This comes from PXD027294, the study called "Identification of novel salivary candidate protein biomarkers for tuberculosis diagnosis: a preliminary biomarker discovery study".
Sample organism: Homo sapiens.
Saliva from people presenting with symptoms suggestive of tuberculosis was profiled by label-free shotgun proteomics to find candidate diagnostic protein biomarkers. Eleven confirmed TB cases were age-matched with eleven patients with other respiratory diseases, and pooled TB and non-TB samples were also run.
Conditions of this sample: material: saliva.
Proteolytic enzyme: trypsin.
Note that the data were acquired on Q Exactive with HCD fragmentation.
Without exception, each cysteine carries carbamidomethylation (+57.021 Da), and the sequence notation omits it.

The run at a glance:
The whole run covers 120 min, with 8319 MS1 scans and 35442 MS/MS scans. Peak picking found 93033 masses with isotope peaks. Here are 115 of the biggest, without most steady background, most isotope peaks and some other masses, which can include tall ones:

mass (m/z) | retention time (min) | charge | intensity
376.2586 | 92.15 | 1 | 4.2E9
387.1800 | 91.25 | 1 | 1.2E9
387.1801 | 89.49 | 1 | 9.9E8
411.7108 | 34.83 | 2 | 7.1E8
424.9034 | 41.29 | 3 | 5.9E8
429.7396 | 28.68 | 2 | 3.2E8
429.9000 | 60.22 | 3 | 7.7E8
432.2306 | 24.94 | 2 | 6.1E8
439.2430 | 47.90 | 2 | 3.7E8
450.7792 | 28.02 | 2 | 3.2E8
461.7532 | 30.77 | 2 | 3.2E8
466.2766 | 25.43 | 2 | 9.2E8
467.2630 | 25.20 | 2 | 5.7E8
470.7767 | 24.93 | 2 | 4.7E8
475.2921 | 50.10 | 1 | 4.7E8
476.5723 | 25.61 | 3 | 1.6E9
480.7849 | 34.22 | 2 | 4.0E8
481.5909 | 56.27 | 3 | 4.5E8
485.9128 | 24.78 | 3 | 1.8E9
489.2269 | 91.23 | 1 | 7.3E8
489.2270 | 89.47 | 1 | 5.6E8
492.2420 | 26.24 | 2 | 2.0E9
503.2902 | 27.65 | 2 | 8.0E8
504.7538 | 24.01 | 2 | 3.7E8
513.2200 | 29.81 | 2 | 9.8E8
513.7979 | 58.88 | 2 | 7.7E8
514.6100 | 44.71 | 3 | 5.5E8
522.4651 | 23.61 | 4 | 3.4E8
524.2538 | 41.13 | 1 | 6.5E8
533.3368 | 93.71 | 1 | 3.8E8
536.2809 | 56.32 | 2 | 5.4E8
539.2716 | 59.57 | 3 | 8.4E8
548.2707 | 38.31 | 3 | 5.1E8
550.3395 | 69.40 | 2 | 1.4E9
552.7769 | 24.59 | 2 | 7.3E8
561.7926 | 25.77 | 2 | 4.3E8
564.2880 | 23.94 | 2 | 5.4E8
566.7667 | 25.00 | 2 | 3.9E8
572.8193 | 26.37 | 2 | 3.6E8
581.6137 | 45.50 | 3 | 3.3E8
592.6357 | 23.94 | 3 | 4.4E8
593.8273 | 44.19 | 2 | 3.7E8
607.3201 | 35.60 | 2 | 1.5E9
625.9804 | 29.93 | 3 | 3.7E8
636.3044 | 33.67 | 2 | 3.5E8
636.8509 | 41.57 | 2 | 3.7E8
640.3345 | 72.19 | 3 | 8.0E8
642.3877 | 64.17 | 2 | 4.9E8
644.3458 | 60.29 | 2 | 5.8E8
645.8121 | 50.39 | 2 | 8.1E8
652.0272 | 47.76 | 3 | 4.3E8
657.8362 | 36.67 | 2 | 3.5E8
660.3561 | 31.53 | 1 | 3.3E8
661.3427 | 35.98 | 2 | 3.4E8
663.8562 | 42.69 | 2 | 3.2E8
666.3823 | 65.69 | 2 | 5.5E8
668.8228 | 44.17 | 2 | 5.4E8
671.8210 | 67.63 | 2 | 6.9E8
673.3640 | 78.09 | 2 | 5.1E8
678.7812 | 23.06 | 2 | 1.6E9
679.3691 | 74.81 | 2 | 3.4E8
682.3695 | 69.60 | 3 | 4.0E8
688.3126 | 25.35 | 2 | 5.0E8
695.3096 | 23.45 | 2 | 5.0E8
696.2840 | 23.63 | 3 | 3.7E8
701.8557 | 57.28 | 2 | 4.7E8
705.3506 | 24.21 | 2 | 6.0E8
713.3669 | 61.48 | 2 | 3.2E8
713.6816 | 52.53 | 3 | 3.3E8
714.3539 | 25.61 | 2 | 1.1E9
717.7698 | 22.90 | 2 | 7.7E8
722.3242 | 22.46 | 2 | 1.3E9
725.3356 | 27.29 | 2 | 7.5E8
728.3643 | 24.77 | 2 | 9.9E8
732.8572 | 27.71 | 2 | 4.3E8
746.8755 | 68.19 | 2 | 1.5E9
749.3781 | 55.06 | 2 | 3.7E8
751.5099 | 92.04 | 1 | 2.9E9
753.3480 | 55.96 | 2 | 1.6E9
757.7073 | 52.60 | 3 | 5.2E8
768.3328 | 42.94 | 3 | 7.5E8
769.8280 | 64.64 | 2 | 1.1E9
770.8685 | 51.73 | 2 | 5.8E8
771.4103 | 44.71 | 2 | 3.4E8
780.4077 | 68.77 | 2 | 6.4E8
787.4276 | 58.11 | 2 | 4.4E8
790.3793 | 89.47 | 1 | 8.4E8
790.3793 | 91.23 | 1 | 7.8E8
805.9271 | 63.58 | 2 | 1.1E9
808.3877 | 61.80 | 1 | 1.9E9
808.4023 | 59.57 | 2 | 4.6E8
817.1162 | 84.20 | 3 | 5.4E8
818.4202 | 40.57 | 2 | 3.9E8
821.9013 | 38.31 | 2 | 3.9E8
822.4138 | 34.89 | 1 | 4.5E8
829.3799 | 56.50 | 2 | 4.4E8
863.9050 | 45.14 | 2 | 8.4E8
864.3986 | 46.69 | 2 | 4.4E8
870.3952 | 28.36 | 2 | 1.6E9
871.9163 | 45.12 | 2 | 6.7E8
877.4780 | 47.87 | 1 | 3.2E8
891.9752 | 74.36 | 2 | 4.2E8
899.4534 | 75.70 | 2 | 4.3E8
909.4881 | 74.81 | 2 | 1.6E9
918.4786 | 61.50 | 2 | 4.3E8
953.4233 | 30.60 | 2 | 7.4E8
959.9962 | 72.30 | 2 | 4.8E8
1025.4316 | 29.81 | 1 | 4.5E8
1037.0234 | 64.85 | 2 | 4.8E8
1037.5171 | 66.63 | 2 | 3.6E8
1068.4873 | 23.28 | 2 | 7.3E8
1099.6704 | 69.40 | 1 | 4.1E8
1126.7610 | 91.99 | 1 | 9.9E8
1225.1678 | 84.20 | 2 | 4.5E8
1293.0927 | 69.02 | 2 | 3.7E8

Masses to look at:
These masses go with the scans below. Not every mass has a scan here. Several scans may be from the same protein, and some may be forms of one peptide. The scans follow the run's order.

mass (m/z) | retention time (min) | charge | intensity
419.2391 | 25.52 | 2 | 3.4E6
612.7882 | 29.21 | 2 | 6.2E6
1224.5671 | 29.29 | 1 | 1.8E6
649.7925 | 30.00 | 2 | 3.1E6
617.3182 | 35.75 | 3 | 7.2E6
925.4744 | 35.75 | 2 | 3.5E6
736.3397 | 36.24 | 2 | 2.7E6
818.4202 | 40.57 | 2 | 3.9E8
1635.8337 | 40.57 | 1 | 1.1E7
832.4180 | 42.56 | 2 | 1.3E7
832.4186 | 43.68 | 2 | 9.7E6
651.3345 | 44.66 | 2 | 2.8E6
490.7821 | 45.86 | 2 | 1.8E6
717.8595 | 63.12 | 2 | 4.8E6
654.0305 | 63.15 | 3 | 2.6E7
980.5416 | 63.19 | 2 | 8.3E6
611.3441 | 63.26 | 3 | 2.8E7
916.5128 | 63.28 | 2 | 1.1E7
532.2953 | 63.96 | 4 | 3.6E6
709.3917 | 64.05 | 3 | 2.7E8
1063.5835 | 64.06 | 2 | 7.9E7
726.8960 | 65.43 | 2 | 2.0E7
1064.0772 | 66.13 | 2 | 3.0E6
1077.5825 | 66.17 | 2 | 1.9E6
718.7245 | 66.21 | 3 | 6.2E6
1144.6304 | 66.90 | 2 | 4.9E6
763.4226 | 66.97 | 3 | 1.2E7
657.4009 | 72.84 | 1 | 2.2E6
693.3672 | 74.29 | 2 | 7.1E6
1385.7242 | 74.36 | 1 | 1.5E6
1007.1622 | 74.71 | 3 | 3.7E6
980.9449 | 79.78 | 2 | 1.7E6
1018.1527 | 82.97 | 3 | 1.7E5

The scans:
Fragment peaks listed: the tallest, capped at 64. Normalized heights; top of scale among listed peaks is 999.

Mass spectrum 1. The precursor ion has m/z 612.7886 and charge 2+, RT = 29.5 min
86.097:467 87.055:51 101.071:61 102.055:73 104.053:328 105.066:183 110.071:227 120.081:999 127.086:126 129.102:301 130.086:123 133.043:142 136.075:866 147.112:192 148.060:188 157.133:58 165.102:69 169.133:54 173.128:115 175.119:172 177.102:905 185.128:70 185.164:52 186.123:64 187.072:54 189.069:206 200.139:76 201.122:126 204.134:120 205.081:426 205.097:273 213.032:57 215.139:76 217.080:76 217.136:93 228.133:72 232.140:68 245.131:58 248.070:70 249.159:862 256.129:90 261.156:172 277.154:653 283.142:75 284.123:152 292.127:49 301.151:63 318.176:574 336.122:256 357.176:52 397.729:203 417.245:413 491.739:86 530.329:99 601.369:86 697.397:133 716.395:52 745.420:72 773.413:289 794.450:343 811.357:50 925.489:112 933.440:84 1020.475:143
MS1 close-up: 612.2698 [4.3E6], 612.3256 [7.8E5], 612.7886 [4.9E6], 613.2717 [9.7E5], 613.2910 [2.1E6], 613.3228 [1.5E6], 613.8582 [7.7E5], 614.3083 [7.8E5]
First choice: GFSCGS(fo)AIVGGGK
Chance of being right: 0.90
Explained peaks: y1 +K at 147.112; y2 +G at 204.134; y3 +G at 261.156; y4 +G at 318.176; y5 +V at 417.245; y6 +I at 530.329; y7 +A at 601.369; y8 +S(fo) at 716.395; y9 +G at 773.413; y10 +C at 933.440; y11 +S at 1020.475; b2 +GF at 205.097; b3 +S at 292.127; y1-18 at 129.102; y1-17 at 130.086; y2-18 at 186.123; y4-17 at 301.151; a2 at 177.102; internal GS(fo)AI at 357.176; immonium L/I at 86.097; immonium F at 120.081; immonium C(cam) at 133.043

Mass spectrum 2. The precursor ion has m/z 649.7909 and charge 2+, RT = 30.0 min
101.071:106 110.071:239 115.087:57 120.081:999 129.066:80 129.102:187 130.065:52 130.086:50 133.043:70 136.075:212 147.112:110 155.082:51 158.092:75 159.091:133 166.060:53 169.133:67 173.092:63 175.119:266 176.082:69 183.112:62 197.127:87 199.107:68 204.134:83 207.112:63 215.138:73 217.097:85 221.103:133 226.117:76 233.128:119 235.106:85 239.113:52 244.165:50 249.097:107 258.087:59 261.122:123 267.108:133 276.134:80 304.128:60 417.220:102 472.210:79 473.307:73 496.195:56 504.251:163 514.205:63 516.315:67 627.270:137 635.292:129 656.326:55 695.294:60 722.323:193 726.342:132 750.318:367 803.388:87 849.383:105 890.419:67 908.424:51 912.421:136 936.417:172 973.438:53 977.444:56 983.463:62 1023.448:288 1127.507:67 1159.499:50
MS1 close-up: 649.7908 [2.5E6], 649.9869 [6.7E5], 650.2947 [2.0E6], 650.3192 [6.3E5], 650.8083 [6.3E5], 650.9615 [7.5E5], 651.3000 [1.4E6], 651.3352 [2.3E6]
First choice: GAFSSVS(fo)MSGGAGR
Chance of being right: 0.85
Explained peaks: y1 +R at 175.119; y5 at 417.220; y6 +S at 504.251; y7 +M at 635.292; y8 +S(fo) at 750.318; y9 +V at 849.383; y10 +S at 936.417; y11 +S at 1023.448; b2 +GA at 129.066; b3 +F at 276.134; y1-17 at 158.092; a2 at 101.071; immonium F at 120.081

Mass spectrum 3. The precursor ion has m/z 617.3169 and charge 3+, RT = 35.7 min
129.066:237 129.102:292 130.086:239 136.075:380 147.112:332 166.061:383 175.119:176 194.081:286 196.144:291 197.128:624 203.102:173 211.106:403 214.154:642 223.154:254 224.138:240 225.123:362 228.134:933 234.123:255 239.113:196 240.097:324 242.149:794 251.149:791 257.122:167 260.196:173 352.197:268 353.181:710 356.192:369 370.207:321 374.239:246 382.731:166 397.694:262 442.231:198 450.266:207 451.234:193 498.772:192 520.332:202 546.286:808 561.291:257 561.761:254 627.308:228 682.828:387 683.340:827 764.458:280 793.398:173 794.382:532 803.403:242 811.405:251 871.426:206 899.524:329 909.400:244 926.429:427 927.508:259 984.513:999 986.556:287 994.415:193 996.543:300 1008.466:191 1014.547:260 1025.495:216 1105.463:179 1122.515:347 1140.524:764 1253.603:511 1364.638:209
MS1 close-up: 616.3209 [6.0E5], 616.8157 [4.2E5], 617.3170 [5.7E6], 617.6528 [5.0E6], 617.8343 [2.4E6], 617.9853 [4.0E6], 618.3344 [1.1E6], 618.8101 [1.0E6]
First choice: VQQLQIS(fo)VDQHGDNLK
Chance of being right: 0.90
Explained peaks: y1 +K at 147.112; y2 +L at 260.196; y3 +N at 374.239; y5 +GD at 546.286; y6 +H at 683.340; y7 +Q at 811.405; y8 +D at 926.429; y9 +V at 1025.495; y10 +S(fo) at 1140.524; y11 +I at 1253.603; y11^2+ at 627.308; b2 +VQ at 228.134; b3 +Q at 356.192; y1-18 at 129.102; y1-17 at 130.086; y7-18 at 793.398; y7-17 at 794.382; y7-17^2+ at 397.694; y8-17 at 909.400; y9-17 at 1008.466; y10-18 at 1122.515; y10-18^2+ at 561.761; y12-17 at 1364.638; y12-17^2+ at 682.828; b2-17 at 211.106; internal QL-28 at 214.154; internal QL at 242.149; internal QQ at 257.122; internal QQL at 370.207

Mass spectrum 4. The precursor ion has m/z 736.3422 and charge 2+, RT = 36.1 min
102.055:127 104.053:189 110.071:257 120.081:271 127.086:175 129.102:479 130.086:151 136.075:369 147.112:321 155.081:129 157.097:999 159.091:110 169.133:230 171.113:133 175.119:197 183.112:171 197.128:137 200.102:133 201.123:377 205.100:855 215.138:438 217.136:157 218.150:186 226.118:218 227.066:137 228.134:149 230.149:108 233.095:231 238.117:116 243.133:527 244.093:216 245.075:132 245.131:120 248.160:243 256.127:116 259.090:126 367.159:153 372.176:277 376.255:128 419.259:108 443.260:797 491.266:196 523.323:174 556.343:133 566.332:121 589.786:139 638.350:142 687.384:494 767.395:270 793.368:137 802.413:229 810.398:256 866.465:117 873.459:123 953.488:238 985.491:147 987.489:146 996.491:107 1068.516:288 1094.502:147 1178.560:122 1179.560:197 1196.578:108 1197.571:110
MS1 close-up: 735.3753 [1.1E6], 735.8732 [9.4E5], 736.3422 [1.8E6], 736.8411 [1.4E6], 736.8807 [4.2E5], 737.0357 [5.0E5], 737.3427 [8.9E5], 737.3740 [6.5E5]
First choice: unassigned

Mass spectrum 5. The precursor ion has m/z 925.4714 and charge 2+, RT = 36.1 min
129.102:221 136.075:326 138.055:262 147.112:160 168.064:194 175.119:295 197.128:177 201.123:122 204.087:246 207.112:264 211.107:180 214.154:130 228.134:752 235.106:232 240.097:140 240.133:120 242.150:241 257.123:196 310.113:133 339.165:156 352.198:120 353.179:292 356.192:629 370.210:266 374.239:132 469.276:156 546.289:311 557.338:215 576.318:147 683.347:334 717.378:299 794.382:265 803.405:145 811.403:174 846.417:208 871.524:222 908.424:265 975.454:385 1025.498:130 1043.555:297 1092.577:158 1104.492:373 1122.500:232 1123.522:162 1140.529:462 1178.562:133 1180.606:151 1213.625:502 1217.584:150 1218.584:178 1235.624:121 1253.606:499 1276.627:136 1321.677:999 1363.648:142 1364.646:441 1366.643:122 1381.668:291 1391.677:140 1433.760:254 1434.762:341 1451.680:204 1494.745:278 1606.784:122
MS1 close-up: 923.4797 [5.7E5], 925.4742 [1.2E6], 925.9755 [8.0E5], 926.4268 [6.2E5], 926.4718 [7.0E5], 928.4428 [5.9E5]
Same neutral mass as scan 3, at another charge and at about the same time. The peaks in common include that scan's y1, y3, y5, y6, y7, y9, y10 and y11.
First choice: VQQLQIS(fo)VDQHGDNLK
Chance of being right: 0.90
Explained peaks: y1 +K at 147.112; y3 +NL at 374.239; y5 +GD at 546.289; y6 +H at 683.347; y7 +Q at 811.403; y9 +VD at 1025.498; y10 +S(fo) at 1140.529; y11 +I at 1253.606; y12 +Q at 1381.668; y13 +L at 1494.745; b2 +VQ at 228.134; b3 +Q at 356.192; b4 +L at 469.276; y1-18 at 129.102; y7-17 at 794.382; y8-18 at 908.424; y12-18 at 1363.648; y12-17 at 1364.646; b2-17 at 211.107; b3-17 at 339.165; internal HGD at 310.113; internal QQL at 370.210

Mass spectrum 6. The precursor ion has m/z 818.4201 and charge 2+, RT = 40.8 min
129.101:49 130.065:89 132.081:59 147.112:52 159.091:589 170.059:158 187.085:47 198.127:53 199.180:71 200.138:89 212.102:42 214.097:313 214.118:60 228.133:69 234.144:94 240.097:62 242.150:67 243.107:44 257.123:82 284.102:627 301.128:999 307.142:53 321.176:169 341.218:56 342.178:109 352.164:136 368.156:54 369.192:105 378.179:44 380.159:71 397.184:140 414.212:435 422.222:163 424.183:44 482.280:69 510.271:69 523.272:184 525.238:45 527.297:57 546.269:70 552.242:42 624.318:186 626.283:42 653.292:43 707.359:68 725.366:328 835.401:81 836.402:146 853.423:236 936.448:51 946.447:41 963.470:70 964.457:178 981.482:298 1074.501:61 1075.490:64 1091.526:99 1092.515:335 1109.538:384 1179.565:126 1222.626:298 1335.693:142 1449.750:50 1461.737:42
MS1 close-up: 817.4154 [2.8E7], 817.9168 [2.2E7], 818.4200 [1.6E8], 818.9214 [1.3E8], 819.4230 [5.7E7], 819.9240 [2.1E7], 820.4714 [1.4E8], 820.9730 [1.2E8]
First choice: WNLLQQQTTTTSSK
Chance of being right: 0.99
Explained peaks: y1 +K at 147.112; y2 +S at 234.144; y3 +S at 321.176; y4 +T at 422.222; y5 +T at 523.272; y6 +T at 624.318; y7 +T at 725.366; y8 +Q at 853.423; y9 +Q at 981.482; y10 +Q at 1109.538; y11 +L at 1222.626; y13 +NL at 1449.750; b2 +WN at 301.128; b3 +L at 414.212; b4 +L at 527.297; y1-18 at 129.101; y7-18 at 707.359; y8-17 at 836.402; y9-18 at 963.470; y9-17 at 964.457; y10-18 at 1091.526; y10-17 at 1092.515; y10-18^2+ at 546.269; b2-17 at 284.102; b3-17 at 397.184; b4-17 at 510.271; internal NL-28 at 200.138; internal NL at 228.133; internal LQ at 242.150; internal QQ at 257.123; internal NLL at 341.218; immonium W at 159.091

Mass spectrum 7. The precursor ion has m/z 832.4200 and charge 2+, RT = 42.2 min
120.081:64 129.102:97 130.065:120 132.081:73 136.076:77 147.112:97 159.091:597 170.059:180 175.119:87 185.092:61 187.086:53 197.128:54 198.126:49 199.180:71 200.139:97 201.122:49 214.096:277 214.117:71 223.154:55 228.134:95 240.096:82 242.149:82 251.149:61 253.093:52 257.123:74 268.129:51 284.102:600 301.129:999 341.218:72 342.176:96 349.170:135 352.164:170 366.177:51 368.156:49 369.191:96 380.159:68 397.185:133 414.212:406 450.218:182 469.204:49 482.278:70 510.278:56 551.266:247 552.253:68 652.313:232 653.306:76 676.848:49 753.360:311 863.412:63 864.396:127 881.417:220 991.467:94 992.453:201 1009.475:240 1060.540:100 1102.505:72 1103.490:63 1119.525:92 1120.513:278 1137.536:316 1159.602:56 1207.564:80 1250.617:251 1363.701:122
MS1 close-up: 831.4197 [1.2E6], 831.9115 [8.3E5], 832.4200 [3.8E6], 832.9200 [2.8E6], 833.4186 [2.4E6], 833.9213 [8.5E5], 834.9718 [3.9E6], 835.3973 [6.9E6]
First choice: WNLLQQQTTTTSS(fo)K
Chance of being right: 0.45
Alternative assignments: WNLLQQQTTTTS(fo)SK (prob. 0.45)
Explained peaks for the first candidate: y1 +K at 147.112; y3 +SS(fo) at 349.170; y4 +T at 450.218; y5 +T at 551.266; y6 +T at 652.313; y7 +T at 753.360; y8 +Q at 881.417; y9 +Q at 1009.475; y10 +Q at 1137.536; y11 +L at 1250.617; y12 +L at 1363.701; b2 +WN at 301.129; b3 +L at 414.212; y1-18 at 129.102; y8-18 at 863.412; y8-17 at 864.396; y9-18 at 991.467; y9-17 at 992.453; y10-18 at 1119.525; y10-17 at 1120.513; b2-17 at 284.102; b3-17 at 397.185; internal NL-28 at 200.139; internal NL at 228.134; internal LQ at 242.149; internal QQ at 257.123; internal NLL at 341.218; immonium W at 159.091

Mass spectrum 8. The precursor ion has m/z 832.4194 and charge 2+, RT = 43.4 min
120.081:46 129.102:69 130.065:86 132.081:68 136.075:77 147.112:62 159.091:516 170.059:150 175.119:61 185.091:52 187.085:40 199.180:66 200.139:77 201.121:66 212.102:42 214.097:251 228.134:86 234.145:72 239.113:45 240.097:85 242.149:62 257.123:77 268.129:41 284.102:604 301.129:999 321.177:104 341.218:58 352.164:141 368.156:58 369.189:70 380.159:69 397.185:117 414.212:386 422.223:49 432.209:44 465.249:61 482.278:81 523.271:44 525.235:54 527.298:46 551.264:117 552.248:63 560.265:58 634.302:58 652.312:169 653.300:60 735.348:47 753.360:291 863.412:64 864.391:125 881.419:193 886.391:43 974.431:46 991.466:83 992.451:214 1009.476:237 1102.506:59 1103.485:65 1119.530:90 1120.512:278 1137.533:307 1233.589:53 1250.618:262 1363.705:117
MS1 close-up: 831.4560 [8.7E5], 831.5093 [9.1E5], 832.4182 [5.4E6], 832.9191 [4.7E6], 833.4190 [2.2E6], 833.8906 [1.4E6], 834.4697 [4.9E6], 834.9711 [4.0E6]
First choice: WNLLQQQTT(fo)TTSSK
Chance of being right: 0.40
Alternative assignments: WNLLQQQTTT(fo)TSSK (prob. 0.40); WNLLQQQTTTT(fo)SSK (prob. 0.05)
Explained peaks for the first candidate: y1 +K at 147.112; y2 +S at 234.145; y3 +S at 321.177; y4 +T at 422.223; y5 +T at 523.271; y6 +T(fo) at 652.312; y7 +T at 753.360; y8 +Q at 881.419; y9 +Q at 1009.476; y10 +Q at 1137.533; y11 +L at 1250.618; y12 +L at 1363.705; b2 +WN at 301.129; b3 +L at 414.212; b4 +L at 527.298; y1-18 at 129.102; y6-18 at 634.302; y7-18 at 735.348; y8-18 at 863.412; y8-17 at 864.391; y8-18^2+ at 432.209; y9-18 at 991.466; y9-17 at 992.451; y10-18 at 1119.530; y10-17 at 1120.512; y10-18^2+ at 560.265; y11-17 at 1233.589; b2-17 at 284.102; b3-17 at 397.185; internal NL-28 at 200.139; internal NL at 228.134; internal LQ at 242.149; internal QQ at 257.123; internal NLL at 341.218; immonium W at 159.091

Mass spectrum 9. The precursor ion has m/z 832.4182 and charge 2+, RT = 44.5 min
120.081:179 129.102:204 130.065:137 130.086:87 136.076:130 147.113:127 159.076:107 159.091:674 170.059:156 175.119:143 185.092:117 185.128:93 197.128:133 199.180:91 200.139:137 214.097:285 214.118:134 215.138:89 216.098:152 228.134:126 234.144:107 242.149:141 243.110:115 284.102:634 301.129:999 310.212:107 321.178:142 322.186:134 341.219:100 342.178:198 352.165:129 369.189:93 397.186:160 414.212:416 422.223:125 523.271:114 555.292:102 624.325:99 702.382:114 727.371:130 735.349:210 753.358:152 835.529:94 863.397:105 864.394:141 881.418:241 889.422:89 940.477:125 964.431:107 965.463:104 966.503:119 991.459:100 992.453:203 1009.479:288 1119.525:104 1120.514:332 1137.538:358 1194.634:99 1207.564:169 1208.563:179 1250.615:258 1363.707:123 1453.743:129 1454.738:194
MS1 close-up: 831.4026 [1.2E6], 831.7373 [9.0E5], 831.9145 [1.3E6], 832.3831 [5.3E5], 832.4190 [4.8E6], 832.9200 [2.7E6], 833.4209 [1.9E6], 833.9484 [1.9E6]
Compared with scan 6, the neutral mass is about 28.00 Da heavier. Recurring here: scan 6's b2, b3, y1, y2, y3, y4, y5 and y6. Shifted by that mass: that scan's y7 to 753.358, y8 to 881.418, y9 to 1009.479, y10 to 1137.538, y11 to 1250.615.
First choice: WNLLQQQT(fo)TTTSSK
Chance of being right: 0.80
Alternative assignments: WNLLQQQTT(fo)TTSSK (prob. 0.10)
Explained peaks for the first candidate: y1 +K at 147.113; y2 +S at 234.144; y3 +S at 321.178; y4 +T at 422.223; y5 +T at 523.271; y6 +T at 624.325; y7 +T(fo) at 753.358; y8 +Q at 881.418; y9 +Q at 1009.479; y10 +Q at 1137.538; y11 +L at 1250.615; y12 +L at 1363.707; b2 +WN at 301.129; b3 +L at 414.212; y1-18 at 129.102; y1-17 at 130.086; y7-18 at 735.349; y8-17 at 864.394; y9-18 at 991.459; y9-17 at 992.453; y10-18 at 1119.525; y10-17 at 1120.514; b2-17 at 284.102; b3-17 at 397.186; internal NL-28 at 200.139; internal NL at 228.134; internal LQ at 242.149; internal NLL at 341.219; immonium W at 159.091

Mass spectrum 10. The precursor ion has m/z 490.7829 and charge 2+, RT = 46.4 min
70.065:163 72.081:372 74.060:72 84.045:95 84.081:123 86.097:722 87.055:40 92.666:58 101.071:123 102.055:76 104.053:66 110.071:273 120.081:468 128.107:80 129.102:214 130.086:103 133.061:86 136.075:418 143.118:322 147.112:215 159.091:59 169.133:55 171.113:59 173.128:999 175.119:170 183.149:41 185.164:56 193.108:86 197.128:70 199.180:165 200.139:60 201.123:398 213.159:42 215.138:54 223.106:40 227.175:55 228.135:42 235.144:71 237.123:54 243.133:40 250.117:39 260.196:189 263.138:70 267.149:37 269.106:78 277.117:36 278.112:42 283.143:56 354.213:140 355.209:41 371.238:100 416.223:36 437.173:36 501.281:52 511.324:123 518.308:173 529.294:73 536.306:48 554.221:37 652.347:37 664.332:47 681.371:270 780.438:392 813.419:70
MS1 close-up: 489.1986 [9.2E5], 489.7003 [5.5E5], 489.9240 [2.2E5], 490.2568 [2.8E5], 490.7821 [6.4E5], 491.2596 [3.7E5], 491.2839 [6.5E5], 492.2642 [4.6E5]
First choice: TVVYFPVR
Chance of being right: 0.99
Explained peaks: y1 +R at 175.119; y3 +PV at 371.238; y4 +F at 518.308; y5 +Y at 681.371; y6 +V at 780.438; b2 +TV at 201.123; y3-17 at 354.213; y4-17 at 501.281; a1 at 74.060; a2 at 173.128; internal PV-28 at 169.133; internal PV at 197.128; internal VY-28 at 235.144; internal VY at 263.138; immonium P at 70.065; immonium V at 72.081; immonium F at 120.081; immonium Y at 136.075

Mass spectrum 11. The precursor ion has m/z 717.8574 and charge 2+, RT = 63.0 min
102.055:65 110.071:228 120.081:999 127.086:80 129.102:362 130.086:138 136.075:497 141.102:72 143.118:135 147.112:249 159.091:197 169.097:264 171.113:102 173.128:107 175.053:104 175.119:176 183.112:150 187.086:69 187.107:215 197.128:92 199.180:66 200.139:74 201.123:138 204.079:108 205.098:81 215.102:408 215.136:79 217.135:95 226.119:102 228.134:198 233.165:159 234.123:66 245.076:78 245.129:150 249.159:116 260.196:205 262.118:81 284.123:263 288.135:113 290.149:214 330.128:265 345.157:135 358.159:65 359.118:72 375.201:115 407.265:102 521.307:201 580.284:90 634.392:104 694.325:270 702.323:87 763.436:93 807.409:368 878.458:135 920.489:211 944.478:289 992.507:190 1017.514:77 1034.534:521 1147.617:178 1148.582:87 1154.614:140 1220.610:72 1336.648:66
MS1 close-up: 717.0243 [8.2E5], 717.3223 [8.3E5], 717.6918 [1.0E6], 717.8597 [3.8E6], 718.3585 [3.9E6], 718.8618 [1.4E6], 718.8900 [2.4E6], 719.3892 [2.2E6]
First choice: VDS(fo)LNDEINFLK
Chance of being right: 0.90
Explained peaks: y1 +K at 147.112; y2 +L at 260.196; y3 +F at 407.265; y4 +N at 521.307; y5 +I at 634.392; y6 +E at 763.436; y7 +D at 878.458; y8 +N at 992.507; y10 +S(fo)L at 1220.610; b2 +VD at 215.102; b3 +S(fo) at 330.128; y1-18 at 129.102; y1-17 at 130.086; a2 at 187.107; internal DEI at 358.159; internal NDE at 359.118; internal INF at 375.201; immonium E at 102.055; immonium F at 120.081

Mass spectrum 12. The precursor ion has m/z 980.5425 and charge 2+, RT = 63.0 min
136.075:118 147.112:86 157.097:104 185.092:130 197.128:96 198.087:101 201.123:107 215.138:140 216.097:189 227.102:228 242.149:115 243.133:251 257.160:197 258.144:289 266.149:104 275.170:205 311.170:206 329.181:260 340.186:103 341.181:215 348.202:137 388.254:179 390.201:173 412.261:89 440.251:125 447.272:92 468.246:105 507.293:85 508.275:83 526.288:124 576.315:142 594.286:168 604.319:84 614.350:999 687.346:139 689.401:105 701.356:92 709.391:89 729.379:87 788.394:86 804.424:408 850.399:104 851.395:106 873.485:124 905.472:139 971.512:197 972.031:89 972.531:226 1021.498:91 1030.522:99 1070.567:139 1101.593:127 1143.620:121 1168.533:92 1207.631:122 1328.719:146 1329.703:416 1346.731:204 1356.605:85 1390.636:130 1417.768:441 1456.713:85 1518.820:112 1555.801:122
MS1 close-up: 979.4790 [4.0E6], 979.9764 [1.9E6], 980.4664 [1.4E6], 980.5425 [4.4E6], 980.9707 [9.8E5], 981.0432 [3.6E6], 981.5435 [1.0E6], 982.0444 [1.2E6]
First choice: QSLLTPLHVEIDPEIQK
Chance of being right: 0.99
Explained peaks: y1 +K at 147.112; y2 +Q at 275.170; y3 +I at 388.254; y5 +PE at 614.350; y6 +D at 729.379; y8 +EI at 971.512; y9 +V at 1070.567; y10 +H at 1207.631; y10^2+ at 604.319; y12 +PL at 1417.768; y12^2+ at 709.391; y13 +T at 1518.820; b2 +QS at 216.097; b3 +L at 329.181; b12 at 1346.731; y2-18 at 257.160; y2-17 at 258.144; b2-18 at 198.087; b3-18 at 311.170; b5-17 at 526.288; b8-17 at 873.485; b10-17 at 1101.593; b12-18 at 1328.719; b12-17 at 1329.703; b14-17 at 1555.801; precursor-17^2+ at 972.031; internal LT-18 at 197.128; internal SL at 201.123; internal LT at 215.138; internal PE at 227.102; internal IQ at 242.149; internal EI at 243.133; internal PEI at 340.186; internal PLH at 348.202; internal PLHV at 447.272; internal PEIQ at 468.246; internal PLHVE at 576.315; internal PLHVEI at 689.401

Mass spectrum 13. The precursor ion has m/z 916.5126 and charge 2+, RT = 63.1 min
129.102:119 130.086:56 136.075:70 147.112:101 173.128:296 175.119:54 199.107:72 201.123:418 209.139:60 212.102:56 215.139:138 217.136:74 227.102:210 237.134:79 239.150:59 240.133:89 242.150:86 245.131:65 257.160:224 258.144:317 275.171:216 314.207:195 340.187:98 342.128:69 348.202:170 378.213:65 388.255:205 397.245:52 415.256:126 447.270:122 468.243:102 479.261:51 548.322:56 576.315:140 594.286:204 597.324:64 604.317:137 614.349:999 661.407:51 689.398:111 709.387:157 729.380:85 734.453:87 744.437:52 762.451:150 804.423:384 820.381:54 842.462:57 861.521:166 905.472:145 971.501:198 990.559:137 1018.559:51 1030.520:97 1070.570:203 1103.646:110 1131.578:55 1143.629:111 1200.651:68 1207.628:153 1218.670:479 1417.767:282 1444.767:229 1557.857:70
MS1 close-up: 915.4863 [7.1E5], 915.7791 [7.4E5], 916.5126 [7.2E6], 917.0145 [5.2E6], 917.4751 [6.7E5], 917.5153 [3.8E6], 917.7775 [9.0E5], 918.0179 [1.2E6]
Compared with scan 12, this peptide measures about 128.06 Da lighter. The peaks in common include that scan's y5, y6, y8, y9, y10, y10^2+, y12 and y12^2+. Moved by the same mass: scan 12's b3 to 201.123 (b2 here), b12 to 1218.670 (b11 here).
First choice: SLLTPLHVEIDPEIQK
Chance of being right: 0.99
Explained peaks: y1 +K at 147.112; y2 +Q at 275.171; y3 +I at 388.255; y5 +PE at 614.349; y6 +D at 729.380; y7 +I at 842.462; y8 +E at 971.501; y9 +V at 1070.570; y10 +H at 1207.628; y10^2+ at 604.317; y12 +PL at 1417.767; y12^2+ at 709.387; b2 +SL at 201.123; b3 +L at 314.207; b4 +T at 415.256; b7 +PLH at 762.451; b8 +V at 861.521; b9 +E at 990.559; b10 +I at 1103.646; b11 +D at 1218.670; b13 +PE at 1444.767; b14 +I at 1557.857; y1-18 at 129.102; y1-17 at 130.086; y2-18 at 257.160; y2-17 at 258.144; y5-17 at 597.324; b4-18 at 397.245; b7-18 at 744.437; b11-18 at 1200.651; a2 at 173.128; a7 at 734.453; internal TP at 199.107; internal HV-28 at 209.139; internal LT at 215.139; internal PE at 227.102; internal HV at 237.134; internal IQ at 242.150; internal PEI at 340.187; internal DPE at 342.128; internal PLH at 348.202; internal PLHV at 447.270; internal PEIQ at 468.243; internal LHVE at 479.261; internal PLHVE at 576.315; internal PLHVEI at 689.398

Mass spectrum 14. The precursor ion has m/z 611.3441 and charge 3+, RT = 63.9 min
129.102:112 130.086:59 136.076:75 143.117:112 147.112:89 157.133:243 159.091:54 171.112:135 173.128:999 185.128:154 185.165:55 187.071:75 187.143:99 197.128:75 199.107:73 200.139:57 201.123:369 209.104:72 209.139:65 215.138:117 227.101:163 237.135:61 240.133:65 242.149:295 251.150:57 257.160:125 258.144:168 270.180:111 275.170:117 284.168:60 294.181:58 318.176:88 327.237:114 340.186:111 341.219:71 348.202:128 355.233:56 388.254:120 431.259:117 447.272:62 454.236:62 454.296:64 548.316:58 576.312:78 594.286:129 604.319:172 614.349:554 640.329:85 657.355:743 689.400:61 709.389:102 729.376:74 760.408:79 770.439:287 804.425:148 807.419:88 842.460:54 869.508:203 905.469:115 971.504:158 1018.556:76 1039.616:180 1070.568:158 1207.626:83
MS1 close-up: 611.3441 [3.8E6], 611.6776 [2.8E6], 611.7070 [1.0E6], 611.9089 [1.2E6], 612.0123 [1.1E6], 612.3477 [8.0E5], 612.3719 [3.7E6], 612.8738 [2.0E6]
Same neutral mass as scan 13, in a different charge state. The peaks in common include that scan's y5, y6, y7, y8, y9, y10, y10^2+ and y12^2+.
First choice: SLLTPLHVEIDPEIQK
Chance of being right: 0.99
Explained peaks: y1 +K at 147.112; y2 +Q at 275.170; y3 +I at 388.254; y5 +PE at 614.349; y6 +D at 729.376; y7 +I at 842.460; y8 +E at 971.504; y9 +V at 1070.568; y10 +H at 1207.626; y10^2+ at 604.319; y12^2+ +PL at 709.389; b2 +SL at 201.123; b8^2+ at 431.259; y1-18 at 129.102; y1-17 at 130.086; y2-18 at 257.160; y2-17 at 258.144; a2 at 173.128; internal TP-28 at 171.112; internal LT-28 at 187.143; internal LT-18 at 197.128; internal TP at 199.107; internal HV-28 at 209.139; internal LT at 215.138; internal PE at 227.101; internal HV at 237.135; internal IQ at 242.149; internal LH at 251.150; internal PEI at 340.186; internal PLH at 348.202; internal PLHV at 447.272; internal PLHVE at 576.312; internal PLHVEI at 689.400

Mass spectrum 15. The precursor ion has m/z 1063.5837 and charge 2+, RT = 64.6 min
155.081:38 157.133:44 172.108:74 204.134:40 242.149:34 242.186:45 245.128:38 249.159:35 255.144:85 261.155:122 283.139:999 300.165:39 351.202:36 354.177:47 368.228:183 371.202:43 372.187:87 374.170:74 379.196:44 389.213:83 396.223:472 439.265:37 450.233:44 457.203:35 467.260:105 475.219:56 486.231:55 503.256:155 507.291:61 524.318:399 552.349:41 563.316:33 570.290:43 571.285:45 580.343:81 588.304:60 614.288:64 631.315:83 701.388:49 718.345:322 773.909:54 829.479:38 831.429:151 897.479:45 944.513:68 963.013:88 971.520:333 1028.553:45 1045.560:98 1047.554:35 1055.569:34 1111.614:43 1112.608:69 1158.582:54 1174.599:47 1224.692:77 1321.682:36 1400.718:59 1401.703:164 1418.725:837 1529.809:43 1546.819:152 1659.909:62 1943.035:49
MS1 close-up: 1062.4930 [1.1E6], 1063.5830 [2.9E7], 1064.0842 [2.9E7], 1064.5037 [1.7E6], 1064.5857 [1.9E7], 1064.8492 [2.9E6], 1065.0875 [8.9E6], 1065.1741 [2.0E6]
First choice: ALPGQLKPFETLLSQNQGGK
Chance of being right: 0.99
Explained peaks: y2 +GK at 204.134; y3 +G at 261.155; y4 +Q at 389.213; y5 +N at 503.256; y6 +Q at 631.315; y7 +S at 718.345; y8 +L at 831.429; y9 +L at 944.513; y10 +T at 1045.560; y11 +E at 1174.599; y12 +F at 1321.682; y13 +P at 1418.725; y14 +K at 1546.819; y14^2+ at 773.909; y15 +L at 1659.909; y18^2+ +PGQ at 971.520; b5 at 467.260; b6 +L at 580.343; y4-18 at 371.202; y4-17 at 372.187; y5-17 at 486.231; y6-17 at 614.288; y13-18 at 1400.718; y13-17 at 1401.703; y18-17^2+ at 963.013; b5-17 at 450.233; b6-17 at 563.316; a2 at 157.133; a5 at 439.265; a6 at 552.349; internal PG at 155.081; internal QL at 242.149; internal LK at 242.186; internal PF at 245.128; internal PGQ at 283.139; internal PFE at 374.170; internal LPGQ at 396.223; internal PFET at 475.219; internal PGQLK at 524.318; internal PFETL at 588.304; internal PFETLL at 701.388

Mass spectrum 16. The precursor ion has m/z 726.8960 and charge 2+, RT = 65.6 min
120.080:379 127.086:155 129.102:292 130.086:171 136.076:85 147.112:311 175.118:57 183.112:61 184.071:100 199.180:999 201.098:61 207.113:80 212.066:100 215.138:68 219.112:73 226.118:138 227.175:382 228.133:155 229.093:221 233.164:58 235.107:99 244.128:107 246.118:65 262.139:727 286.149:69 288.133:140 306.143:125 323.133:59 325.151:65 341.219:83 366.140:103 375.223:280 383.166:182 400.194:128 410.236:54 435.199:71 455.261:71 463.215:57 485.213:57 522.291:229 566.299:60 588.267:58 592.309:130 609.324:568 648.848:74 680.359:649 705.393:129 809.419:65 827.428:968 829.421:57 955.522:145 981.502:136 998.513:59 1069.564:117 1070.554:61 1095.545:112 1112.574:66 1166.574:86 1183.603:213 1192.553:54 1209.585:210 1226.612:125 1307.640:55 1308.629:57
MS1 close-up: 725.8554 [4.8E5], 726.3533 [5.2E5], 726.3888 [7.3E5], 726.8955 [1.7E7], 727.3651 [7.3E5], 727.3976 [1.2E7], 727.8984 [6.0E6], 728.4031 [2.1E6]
First choice: LLNNK(carb)FASFIDK
Chance of being right: 0.90
Explained peaks: y1 +K at 147.112; y2 +D at 262.139; y3 +I at 375.223; y4 +F at 522.291; y5 +S at 609.324; y6 +A at 680.359; y7 +F at 827.428; y9 +NK(carb) at 1112.574; y10 +N at 1226.612; b2 +LL at 227.175; b3 +N at 341.219; b4 +N at 455.261; y1-18 at 129.102; y1-17 at 130.086; y2-18 at 244.128; y7-18 at 809.419; y8-17 at 981.502; y9-17 at 1095.545; y10-17 at 1209.585; a2 at 199.180; internal NN-28 at 201.098; internal SF-28 at 207.113; internal FA at 219.112; internal LN at 228.133; internal NN at 229.093; internal SF at 235.107; internal NK(carb) at 286.149; internal FAS-18 at 288.133; internal FAS at 306.143; internal NNK(carb) at 400.194; internal SFID at 463.215; immonium F at 120.080

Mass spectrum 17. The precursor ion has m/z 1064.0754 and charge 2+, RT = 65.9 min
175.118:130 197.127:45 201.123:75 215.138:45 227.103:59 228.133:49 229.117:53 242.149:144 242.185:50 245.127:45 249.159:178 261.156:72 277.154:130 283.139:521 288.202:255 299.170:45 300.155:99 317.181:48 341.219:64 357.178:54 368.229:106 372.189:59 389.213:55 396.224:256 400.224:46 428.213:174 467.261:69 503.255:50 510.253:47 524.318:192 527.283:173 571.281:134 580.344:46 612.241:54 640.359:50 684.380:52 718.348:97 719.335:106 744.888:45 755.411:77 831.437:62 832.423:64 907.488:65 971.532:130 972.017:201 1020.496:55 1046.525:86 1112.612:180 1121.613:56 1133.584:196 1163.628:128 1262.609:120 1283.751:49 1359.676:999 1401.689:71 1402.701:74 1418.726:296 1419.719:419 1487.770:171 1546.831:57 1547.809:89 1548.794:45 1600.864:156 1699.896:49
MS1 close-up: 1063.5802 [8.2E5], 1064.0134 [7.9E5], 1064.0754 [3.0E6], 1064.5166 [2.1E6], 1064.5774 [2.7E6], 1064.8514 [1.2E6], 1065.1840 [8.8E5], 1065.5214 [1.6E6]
Against scan 15, the neutral mass is about 0.98 Da heavier. Recurring here: scan 15's b5, b6, y3, y4 and y5. Shifted by that mass, divided by the ion's charge: scan 15's y7 to 719.335, y8 to 832.423, y13 to 1419.719, y14 to 1547.809, y18^2+ to 972.017.
First choice: ALPGQLKPFETLLSQ(deam)NQGGK
Chance of being right: 0.70
Alternative assignments: ALPGQLKPFETLLSQN(deam)QGGK (prob. 0.05)
Explained peaks for the first candidate: y3 +GGK at 261.156; y4 +Q at 389.213; y5 +N at 503.255; y7 +SQ(deam) at 719.335; y8 +L at 832.423; y13 at 1419.719; y14 +K at 1547.809; y18^2+ at 972.017; b5 at 467.261; b6 +L at 580.344; y4-17 at 372.189; y13-18 at 1401.689; y13-17 at 1402.701

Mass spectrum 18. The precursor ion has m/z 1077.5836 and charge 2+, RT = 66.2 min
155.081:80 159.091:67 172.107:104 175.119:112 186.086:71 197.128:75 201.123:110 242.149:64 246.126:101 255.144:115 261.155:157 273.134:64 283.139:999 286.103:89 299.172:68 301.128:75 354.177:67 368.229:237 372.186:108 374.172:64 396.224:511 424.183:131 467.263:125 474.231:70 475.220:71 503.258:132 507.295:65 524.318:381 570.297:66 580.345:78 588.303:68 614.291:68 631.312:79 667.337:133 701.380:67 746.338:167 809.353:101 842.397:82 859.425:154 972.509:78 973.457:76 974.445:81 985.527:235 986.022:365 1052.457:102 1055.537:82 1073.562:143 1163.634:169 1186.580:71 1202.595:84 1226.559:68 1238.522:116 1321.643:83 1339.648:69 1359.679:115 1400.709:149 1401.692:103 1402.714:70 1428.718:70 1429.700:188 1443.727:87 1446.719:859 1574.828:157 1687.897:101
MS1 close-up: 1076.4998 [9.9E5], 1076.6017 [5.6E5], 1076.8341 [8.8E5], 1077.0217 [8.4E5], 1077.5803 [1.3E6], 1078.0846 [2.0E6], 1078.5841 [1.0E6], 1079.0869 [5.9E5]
Relative to scan 15, the neutral mass is about 28.00 Da heavier. Shared peaks include scan 15's b5, b6, y3, y5 and y6. Moved by the same mass: scan 15's y7 to 746.338, y8 to 859.425, y9 to 972.509, y10 to 1073.562, y11 to 1202.595.
First choice: ALPGQLKPFETLLS(fo)QNQGGK
Chance of being right: 0.90
Explained peaks: y3 +GGK at 261.155; y5 +NQ at 503.258; y6 +Q at 631.312; y7 +S(fo) at 746.338; y8 +L at 859.425; y9 +L at 972.509; y10 +T at 1073.562; y11 +E at 1202.595; y13 +PF at 1446.719; y14 +K at 1574.828; y15 +L at 1687.897; y18^2+ +PGQ at 985.527; b5 at 467.263; b6 +L at 580.345; y4-17 at 372.186; y6-17 at 614.291; y8-17 at 842.397; y10-18 at 1055.537; y13-18 at 1428.718; y13-17 at 1429.700; internal PGQ at 283.139; internal GQL at 299.172; internal PFE at 374.172; internal LPGQ at 396.224; internal PFET at 475.220; internal PGQLK at 524.318; internal PFETL at 588.303; y18^2+ isotope at 986.022

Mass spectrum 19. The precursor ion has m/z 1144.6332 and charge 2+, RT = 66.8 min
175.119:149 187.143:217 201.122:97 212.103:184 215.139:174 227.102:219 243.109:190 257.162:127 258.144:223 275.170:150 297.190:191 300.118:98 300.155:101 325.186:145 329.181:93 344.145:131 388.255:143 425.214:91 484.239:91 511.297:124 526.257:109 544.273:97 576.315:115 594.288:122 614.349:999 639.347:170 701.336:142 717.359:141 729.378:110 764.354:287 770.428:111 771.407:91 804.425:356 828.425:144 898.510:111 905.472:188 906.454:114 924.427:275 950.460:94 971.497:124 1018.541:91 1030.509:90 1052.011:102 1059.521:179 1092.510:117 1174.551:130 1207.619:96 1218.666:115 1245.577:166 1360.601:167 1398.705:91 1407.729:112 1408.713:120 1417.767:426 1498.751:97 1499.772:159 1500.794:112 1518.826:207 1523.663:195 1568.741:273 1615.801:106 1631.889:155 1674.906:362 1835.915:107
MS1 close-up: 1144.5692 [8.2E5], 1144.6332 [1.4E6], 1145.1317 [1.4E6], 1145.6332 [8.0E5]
Relative to scan 12, the neutral mass is about 328.18 Da heavier. The peaks in common include that scan's y2, y3, y5, y6, y8, y10, y12 and y13. Shifted by that mass: that scan's b2 to 544.273 (b5 here), b12 to 1674.906 (b15 here).
First choice: TINQSLLTPLHVEIDPEIQK
Chance of being right: 0.99
Explained peaks: y2 +QK at 275.170; y3 +I at 388.255; y5 +PE at 614.349; y6 +D at 729.378; y8 +EI at 971.497; y10 +HV at 1207.619; y12 +PL at 1417.767; y13 +T at 1518.826; y14 +L at 1631.889; b2 +TI at 215.139; b3 +N at 329.181; b5 +QS at 544.273; b7 +LL at 770.428; b11 at 1218.666; b15 at 1674.906; y2-18 at 257.162; y2-17 at 258.144; y13-18 at 1500.794; b5-18 at 526.257; b6-18 at 639.347; a2 at 187.143; internal PLHVE at 576.315

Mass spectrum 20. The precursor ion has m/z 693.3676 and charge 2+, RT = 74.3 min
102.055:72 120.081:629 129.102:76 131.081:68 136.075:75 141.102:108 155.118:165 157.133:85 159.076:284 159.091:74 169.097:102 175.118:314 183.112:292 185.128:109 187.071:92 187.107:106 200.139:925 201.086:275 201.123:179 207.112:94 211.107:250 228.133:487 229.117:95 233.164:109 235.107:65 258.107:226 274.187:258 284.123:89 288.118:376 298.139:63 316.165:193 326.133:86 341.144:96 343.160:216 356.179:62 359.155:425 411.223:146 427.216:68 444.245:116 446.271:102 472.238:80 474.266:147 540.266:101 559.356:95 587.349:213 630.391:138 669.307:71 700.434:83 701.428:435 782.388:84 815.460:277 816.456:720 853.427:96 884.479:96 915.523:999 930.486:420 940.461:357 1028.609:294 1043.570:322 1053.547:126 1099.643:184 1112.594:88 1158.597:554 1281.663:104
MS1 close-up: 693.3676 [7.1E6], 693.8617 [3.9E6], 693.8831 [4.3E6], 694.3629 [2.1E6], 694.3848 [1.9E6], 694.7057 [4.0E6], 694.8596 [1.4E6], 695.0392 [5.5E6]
First choice: NLDLDS(fo)IIAEVR
Chance of being right: 0.90
Explained peaks: y1 +R at 175.118; y2 +V at 274.187; y4 +AE at 474.266; y5 +I at 587.349; y6 +I at 700.434; y7 +S(fo) at 815.460; y8 +D at 930.486; y9 +L at 1043.570; y10 +D at 1158.597; b2 +NL at 228.133; b3 +D at 343.160; b2-17 at 211.107; b3-17 at 326.133; a2 at 200.139; immonium E at 102.055

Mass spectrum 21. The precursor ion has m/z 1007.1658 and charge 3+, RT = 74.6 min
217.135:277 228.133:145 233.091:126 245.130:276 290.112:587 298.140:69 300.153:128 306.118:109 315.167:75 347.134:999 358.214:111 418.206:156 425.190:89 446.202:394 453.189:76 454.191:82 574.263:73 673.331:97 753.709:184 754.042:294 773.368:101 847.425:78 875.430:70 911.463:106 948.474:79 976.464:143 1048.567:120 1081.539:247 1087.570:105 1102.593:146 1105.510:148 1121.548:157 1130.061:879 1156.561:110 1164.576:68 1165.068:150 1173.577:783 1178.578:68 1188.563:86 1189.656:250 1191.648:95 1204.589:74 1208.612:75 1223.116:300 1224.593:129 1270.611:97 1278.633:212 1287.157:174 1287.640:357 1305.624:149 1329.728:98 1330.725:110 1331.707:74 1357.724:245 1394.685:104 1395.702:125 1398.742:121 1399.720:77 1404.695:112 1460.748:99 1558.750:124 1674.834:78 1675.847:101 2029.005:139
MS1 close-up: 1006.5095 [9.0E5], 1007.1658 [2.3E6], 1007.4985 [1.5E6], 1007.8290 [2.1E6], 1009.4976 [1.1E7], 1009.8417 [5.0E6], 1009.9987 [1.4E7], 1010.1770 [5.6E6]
First choice: MLLADQGQSWKEEVVTVET(fo)WQEGSLK
Chance of being right: 0.25
Alternative assignments: MLLADQGQSWKEEVVTVETWQEGS(fo)LK (prob. 0.10)
Explained peaks for the first candidate: y7 at 847.425; y8 +T(fo) at 976.464; y9 +E at 1105.510; y10 +V at 1204.589; y11 +T at 1305.624; y12 +V at 1404.695; b2 +ML at 245.130; b3 +L at 358.214; a2 at 217.135

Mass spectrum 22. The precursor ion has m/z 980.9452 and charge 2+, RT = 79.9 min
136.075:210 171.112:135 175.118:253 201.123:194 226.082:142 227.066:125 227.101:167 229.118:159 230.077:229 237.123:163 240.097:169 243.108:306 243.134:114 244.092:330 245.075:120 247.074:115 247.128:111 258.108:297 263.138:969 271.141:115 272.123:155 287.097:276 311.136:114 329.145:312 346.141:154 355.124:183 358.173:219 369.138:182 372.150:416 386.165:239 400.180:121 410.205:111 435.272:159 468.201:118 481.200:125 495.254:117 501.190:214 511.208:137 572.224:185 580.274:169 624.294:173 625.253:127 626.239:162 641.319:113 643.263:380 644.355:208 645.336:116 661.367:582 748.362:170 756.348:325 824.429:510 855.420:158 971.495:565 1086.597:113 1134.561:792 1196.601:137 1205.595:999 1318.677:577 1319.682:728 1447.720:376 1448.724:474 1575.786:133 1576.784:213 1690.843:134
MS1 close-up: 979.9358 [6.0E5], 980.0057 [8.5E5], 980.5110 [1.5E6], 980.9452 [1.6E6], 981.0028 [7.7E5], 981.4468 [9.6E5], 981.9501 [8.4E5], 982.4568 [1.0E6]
First choice: DQQEAALVDMVNDGVEDL
Chance of being right: 0.90
Explained peaks: y2 +DL at 247.128; b2 +DQ at 244.092; b3 +Q at 372.150; b4 +E at 501.190; b5 +A at 572.224; b6 +A at 643.263; b7 +L at 756.348; b8 +V at 855.420; y2-18 at 229.118; b2-18 at 226.082; b2-17 at 227.066; b3-17 at 355.124; b6-18 at 625.253; b6-17 at 626.239

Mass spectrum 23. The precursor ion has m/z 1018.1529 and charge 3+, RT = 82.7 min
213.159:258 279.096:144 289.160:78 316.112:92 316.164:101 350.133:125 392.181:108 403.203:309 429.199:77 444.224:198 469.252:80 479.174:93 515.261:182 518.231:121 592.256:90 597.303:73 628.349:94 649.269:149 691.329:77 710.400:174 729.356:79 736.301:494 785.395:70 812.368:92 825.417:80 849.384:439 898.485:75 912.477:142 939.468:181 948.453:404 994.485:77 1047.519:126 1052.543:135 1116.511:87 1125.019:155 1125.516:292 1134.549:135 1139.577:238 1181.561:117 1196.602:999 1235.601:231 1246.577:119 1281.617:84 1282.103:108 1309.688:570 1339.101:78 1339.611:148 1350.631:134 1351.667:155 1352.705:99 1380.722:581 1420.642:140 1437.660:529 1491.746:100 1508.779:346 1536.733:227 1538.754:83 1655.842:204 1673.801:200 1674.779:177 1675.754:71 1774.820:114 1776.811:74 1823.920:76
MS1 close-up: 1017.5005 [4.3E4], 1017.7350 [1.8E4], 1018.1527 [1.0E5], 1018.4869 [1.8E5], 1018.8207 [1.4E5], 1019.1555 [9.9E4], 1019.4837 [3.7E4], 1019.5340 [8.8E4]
First choice: VLYDAELSQMQTHVSDTSVVLSMDNNR
Chance of being right: 0.99
Explained peaks: y2 +NR at 289.160; y3 +N at 403.203; y4 +D at 518.231; y5 +M at 649.269; y6 +S at 736.301; y7 +L at 849.384; y8 +V at 948.453; y9 +V at 1047.519; y10 +S at 1134.549; y11 +T at 1235.601; y12 +D at 1350.631; y13 +S at 1437.660; y14 +V at 1536.733; y15 +H at 1673.801; y16 +T at 1774.820; y20^2+ at 1125.019; y21^2+ +L at 1181.561; y24^2+ +DAE at 1339.101; y25^2+ +Y at 1420.642; b2 +VL at 213.159; b6 at 691.329; y9-18^2+ at 515.261; y20-17^2+ at 1116.511; internal YD at 279.096; internal DAE at 316.112; internal YDA at 350.133; internal LYD at 392.181; internal DAEL at 429.199; internal YDAE at 479.174; y20^2+ isotope at 1125.516; y24^2+ isotope at 1339.611

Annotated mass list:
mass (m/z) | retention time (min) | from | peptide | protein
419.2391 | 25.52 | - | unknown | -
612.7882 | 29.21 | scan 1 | GFSCGS(fo)AIVGGGK | KRT4 (or a close relative), a contaminant
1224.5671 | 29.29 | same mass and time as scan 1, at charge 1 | GFSCGS(fo)AIVGGGK | KRT4 (or a close relative), a contaminant
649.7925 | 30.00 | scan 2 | GAFSSVS(fo)MSGGAGR | KRT4 (or a close relative), a contaminant
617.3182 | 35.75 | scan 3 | VQQLQIS(fo)VDQHGDNLK | KRT4 (or a close relative), a contaminant
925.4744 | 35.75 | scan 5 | VQQLQIS(fo)VDQHGDNLK | KRT4 (or a close relative), a contaminant
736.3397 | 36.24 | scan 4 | unknown | -
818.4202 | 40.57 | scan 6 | WNLLQQQTTTTSSK | KRT4 (or a close relative), a contaminant
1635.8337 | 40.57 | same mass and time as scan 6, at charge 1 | WNLLQQQTTTTSSK | KRT4 (or a close relative), a contaminant
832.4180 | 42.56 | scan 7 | WNLLQQQTTTTSS(fo)K (site uncertain) | KRT4 (or a close relative), a contaminant
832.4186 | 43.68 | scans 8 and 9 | WNLLQQQT(fo)TTTSSK (site uncertain) | KRT4 (or a close relative), a contaminant
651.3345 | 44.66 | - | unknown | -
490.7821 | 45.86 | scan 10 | TVVYFPVR | GSTP1
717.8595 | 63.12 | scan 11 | VDS(fo)LNDEINFLK | KRT4 (or a close relative), a contaminant
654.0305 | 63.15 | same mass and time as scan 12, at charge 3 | QSLLTPLHVEIDPEIQK | KRT4 (or a close relative), a contaminant
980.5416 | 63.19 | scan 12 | QSLLTPLHVEIDPEIQK | KRT4 (or a close relative), a contaminant
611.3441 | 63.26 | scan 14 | SLLTPLHVEIDPEIQK | KRT4 (or a close relative), a contaminant
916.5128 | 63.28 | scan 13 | SLLTPLHVEIDPEIQK | KRT4 (or a close relative), a contaminant
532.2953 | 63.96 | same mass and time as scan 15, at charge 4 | ALPGQLKPFETLLSQNQGGK | GSTP1
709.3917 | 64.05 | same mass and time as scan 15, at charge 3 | ALPGQLKPFETLLSQNQGGK | GSTP1
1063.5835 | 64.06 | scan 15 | ALPGQLKPFETLLSQNQGGK | GSTP1
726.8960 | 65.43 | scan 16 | LLNNK(carb)FASFIDK | KRT4 (or a close relative), a contaminant
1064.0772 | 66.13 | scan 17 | ALPGQLKPFETLLSQ(deam)NQGGK (uncertain) | GSTP1, if the peptide is right
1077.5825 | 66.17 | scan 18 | ALPGQLKPFETLLS(fo)QNQGGK | GSTP1
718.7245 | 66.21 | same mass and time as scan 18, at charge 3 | ALPGQLKPFETLLS(fo)QNQGGK | GSTP1
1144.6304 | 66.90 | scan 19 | TINQSLLTPLHVEIDPEIQK | KRT4 (or a close relative), a contaminant
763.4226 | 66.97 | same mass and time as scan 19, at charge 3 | TINQSLLTPLHVEIDPEIQK | KRT4 (or a close relative), a contaminant
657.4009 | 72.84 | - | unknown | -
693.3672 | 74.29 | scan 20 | NLDLDS(fo)IIAEVR | KRT4 (or a close relative), a contaminant
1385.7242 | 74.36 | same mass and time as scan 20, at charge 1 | NLDLDS(fo)IIAEVR | KRT4 (or a close relative), a contaminant
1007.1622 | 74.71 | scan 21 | MLLADQGQSWKEEVVTVET(fo)WQEGSLK (only a guess) | GSTP1, if the peptide is right
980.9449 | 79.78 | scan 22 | DQQEAALVDMVNDGVEDL | GSTP1
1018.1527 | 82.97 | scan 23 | VLYDAELSQMQTHVSDTSVVLSMDNNR | KRT4 (or a close relative), a contaminant

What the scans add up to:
- Scans 1, 2, 3, 5, 6, 7, 8, 9, 11, 12, 13, 14, 16, 19, 20 and 23: 11 peptides of Keratin, type II cytoskeletal 4 (KRT4, P19013), a common contaminant. These scans cover residues 14-26, 28-41, 113-132, 143-154, 169-182, 262-312 and 334-349 of its 520 residues. 1 of the peptides could also come from a close relative.
- Scans 10, 15, 18 and 22: 3 peptides of Glutathione S-transferase P (GSTP1, P09211). These scans cover residues 5-12, 83-100 and 122-141 of its 210 residues. Scans 17 and 21 may belong here too.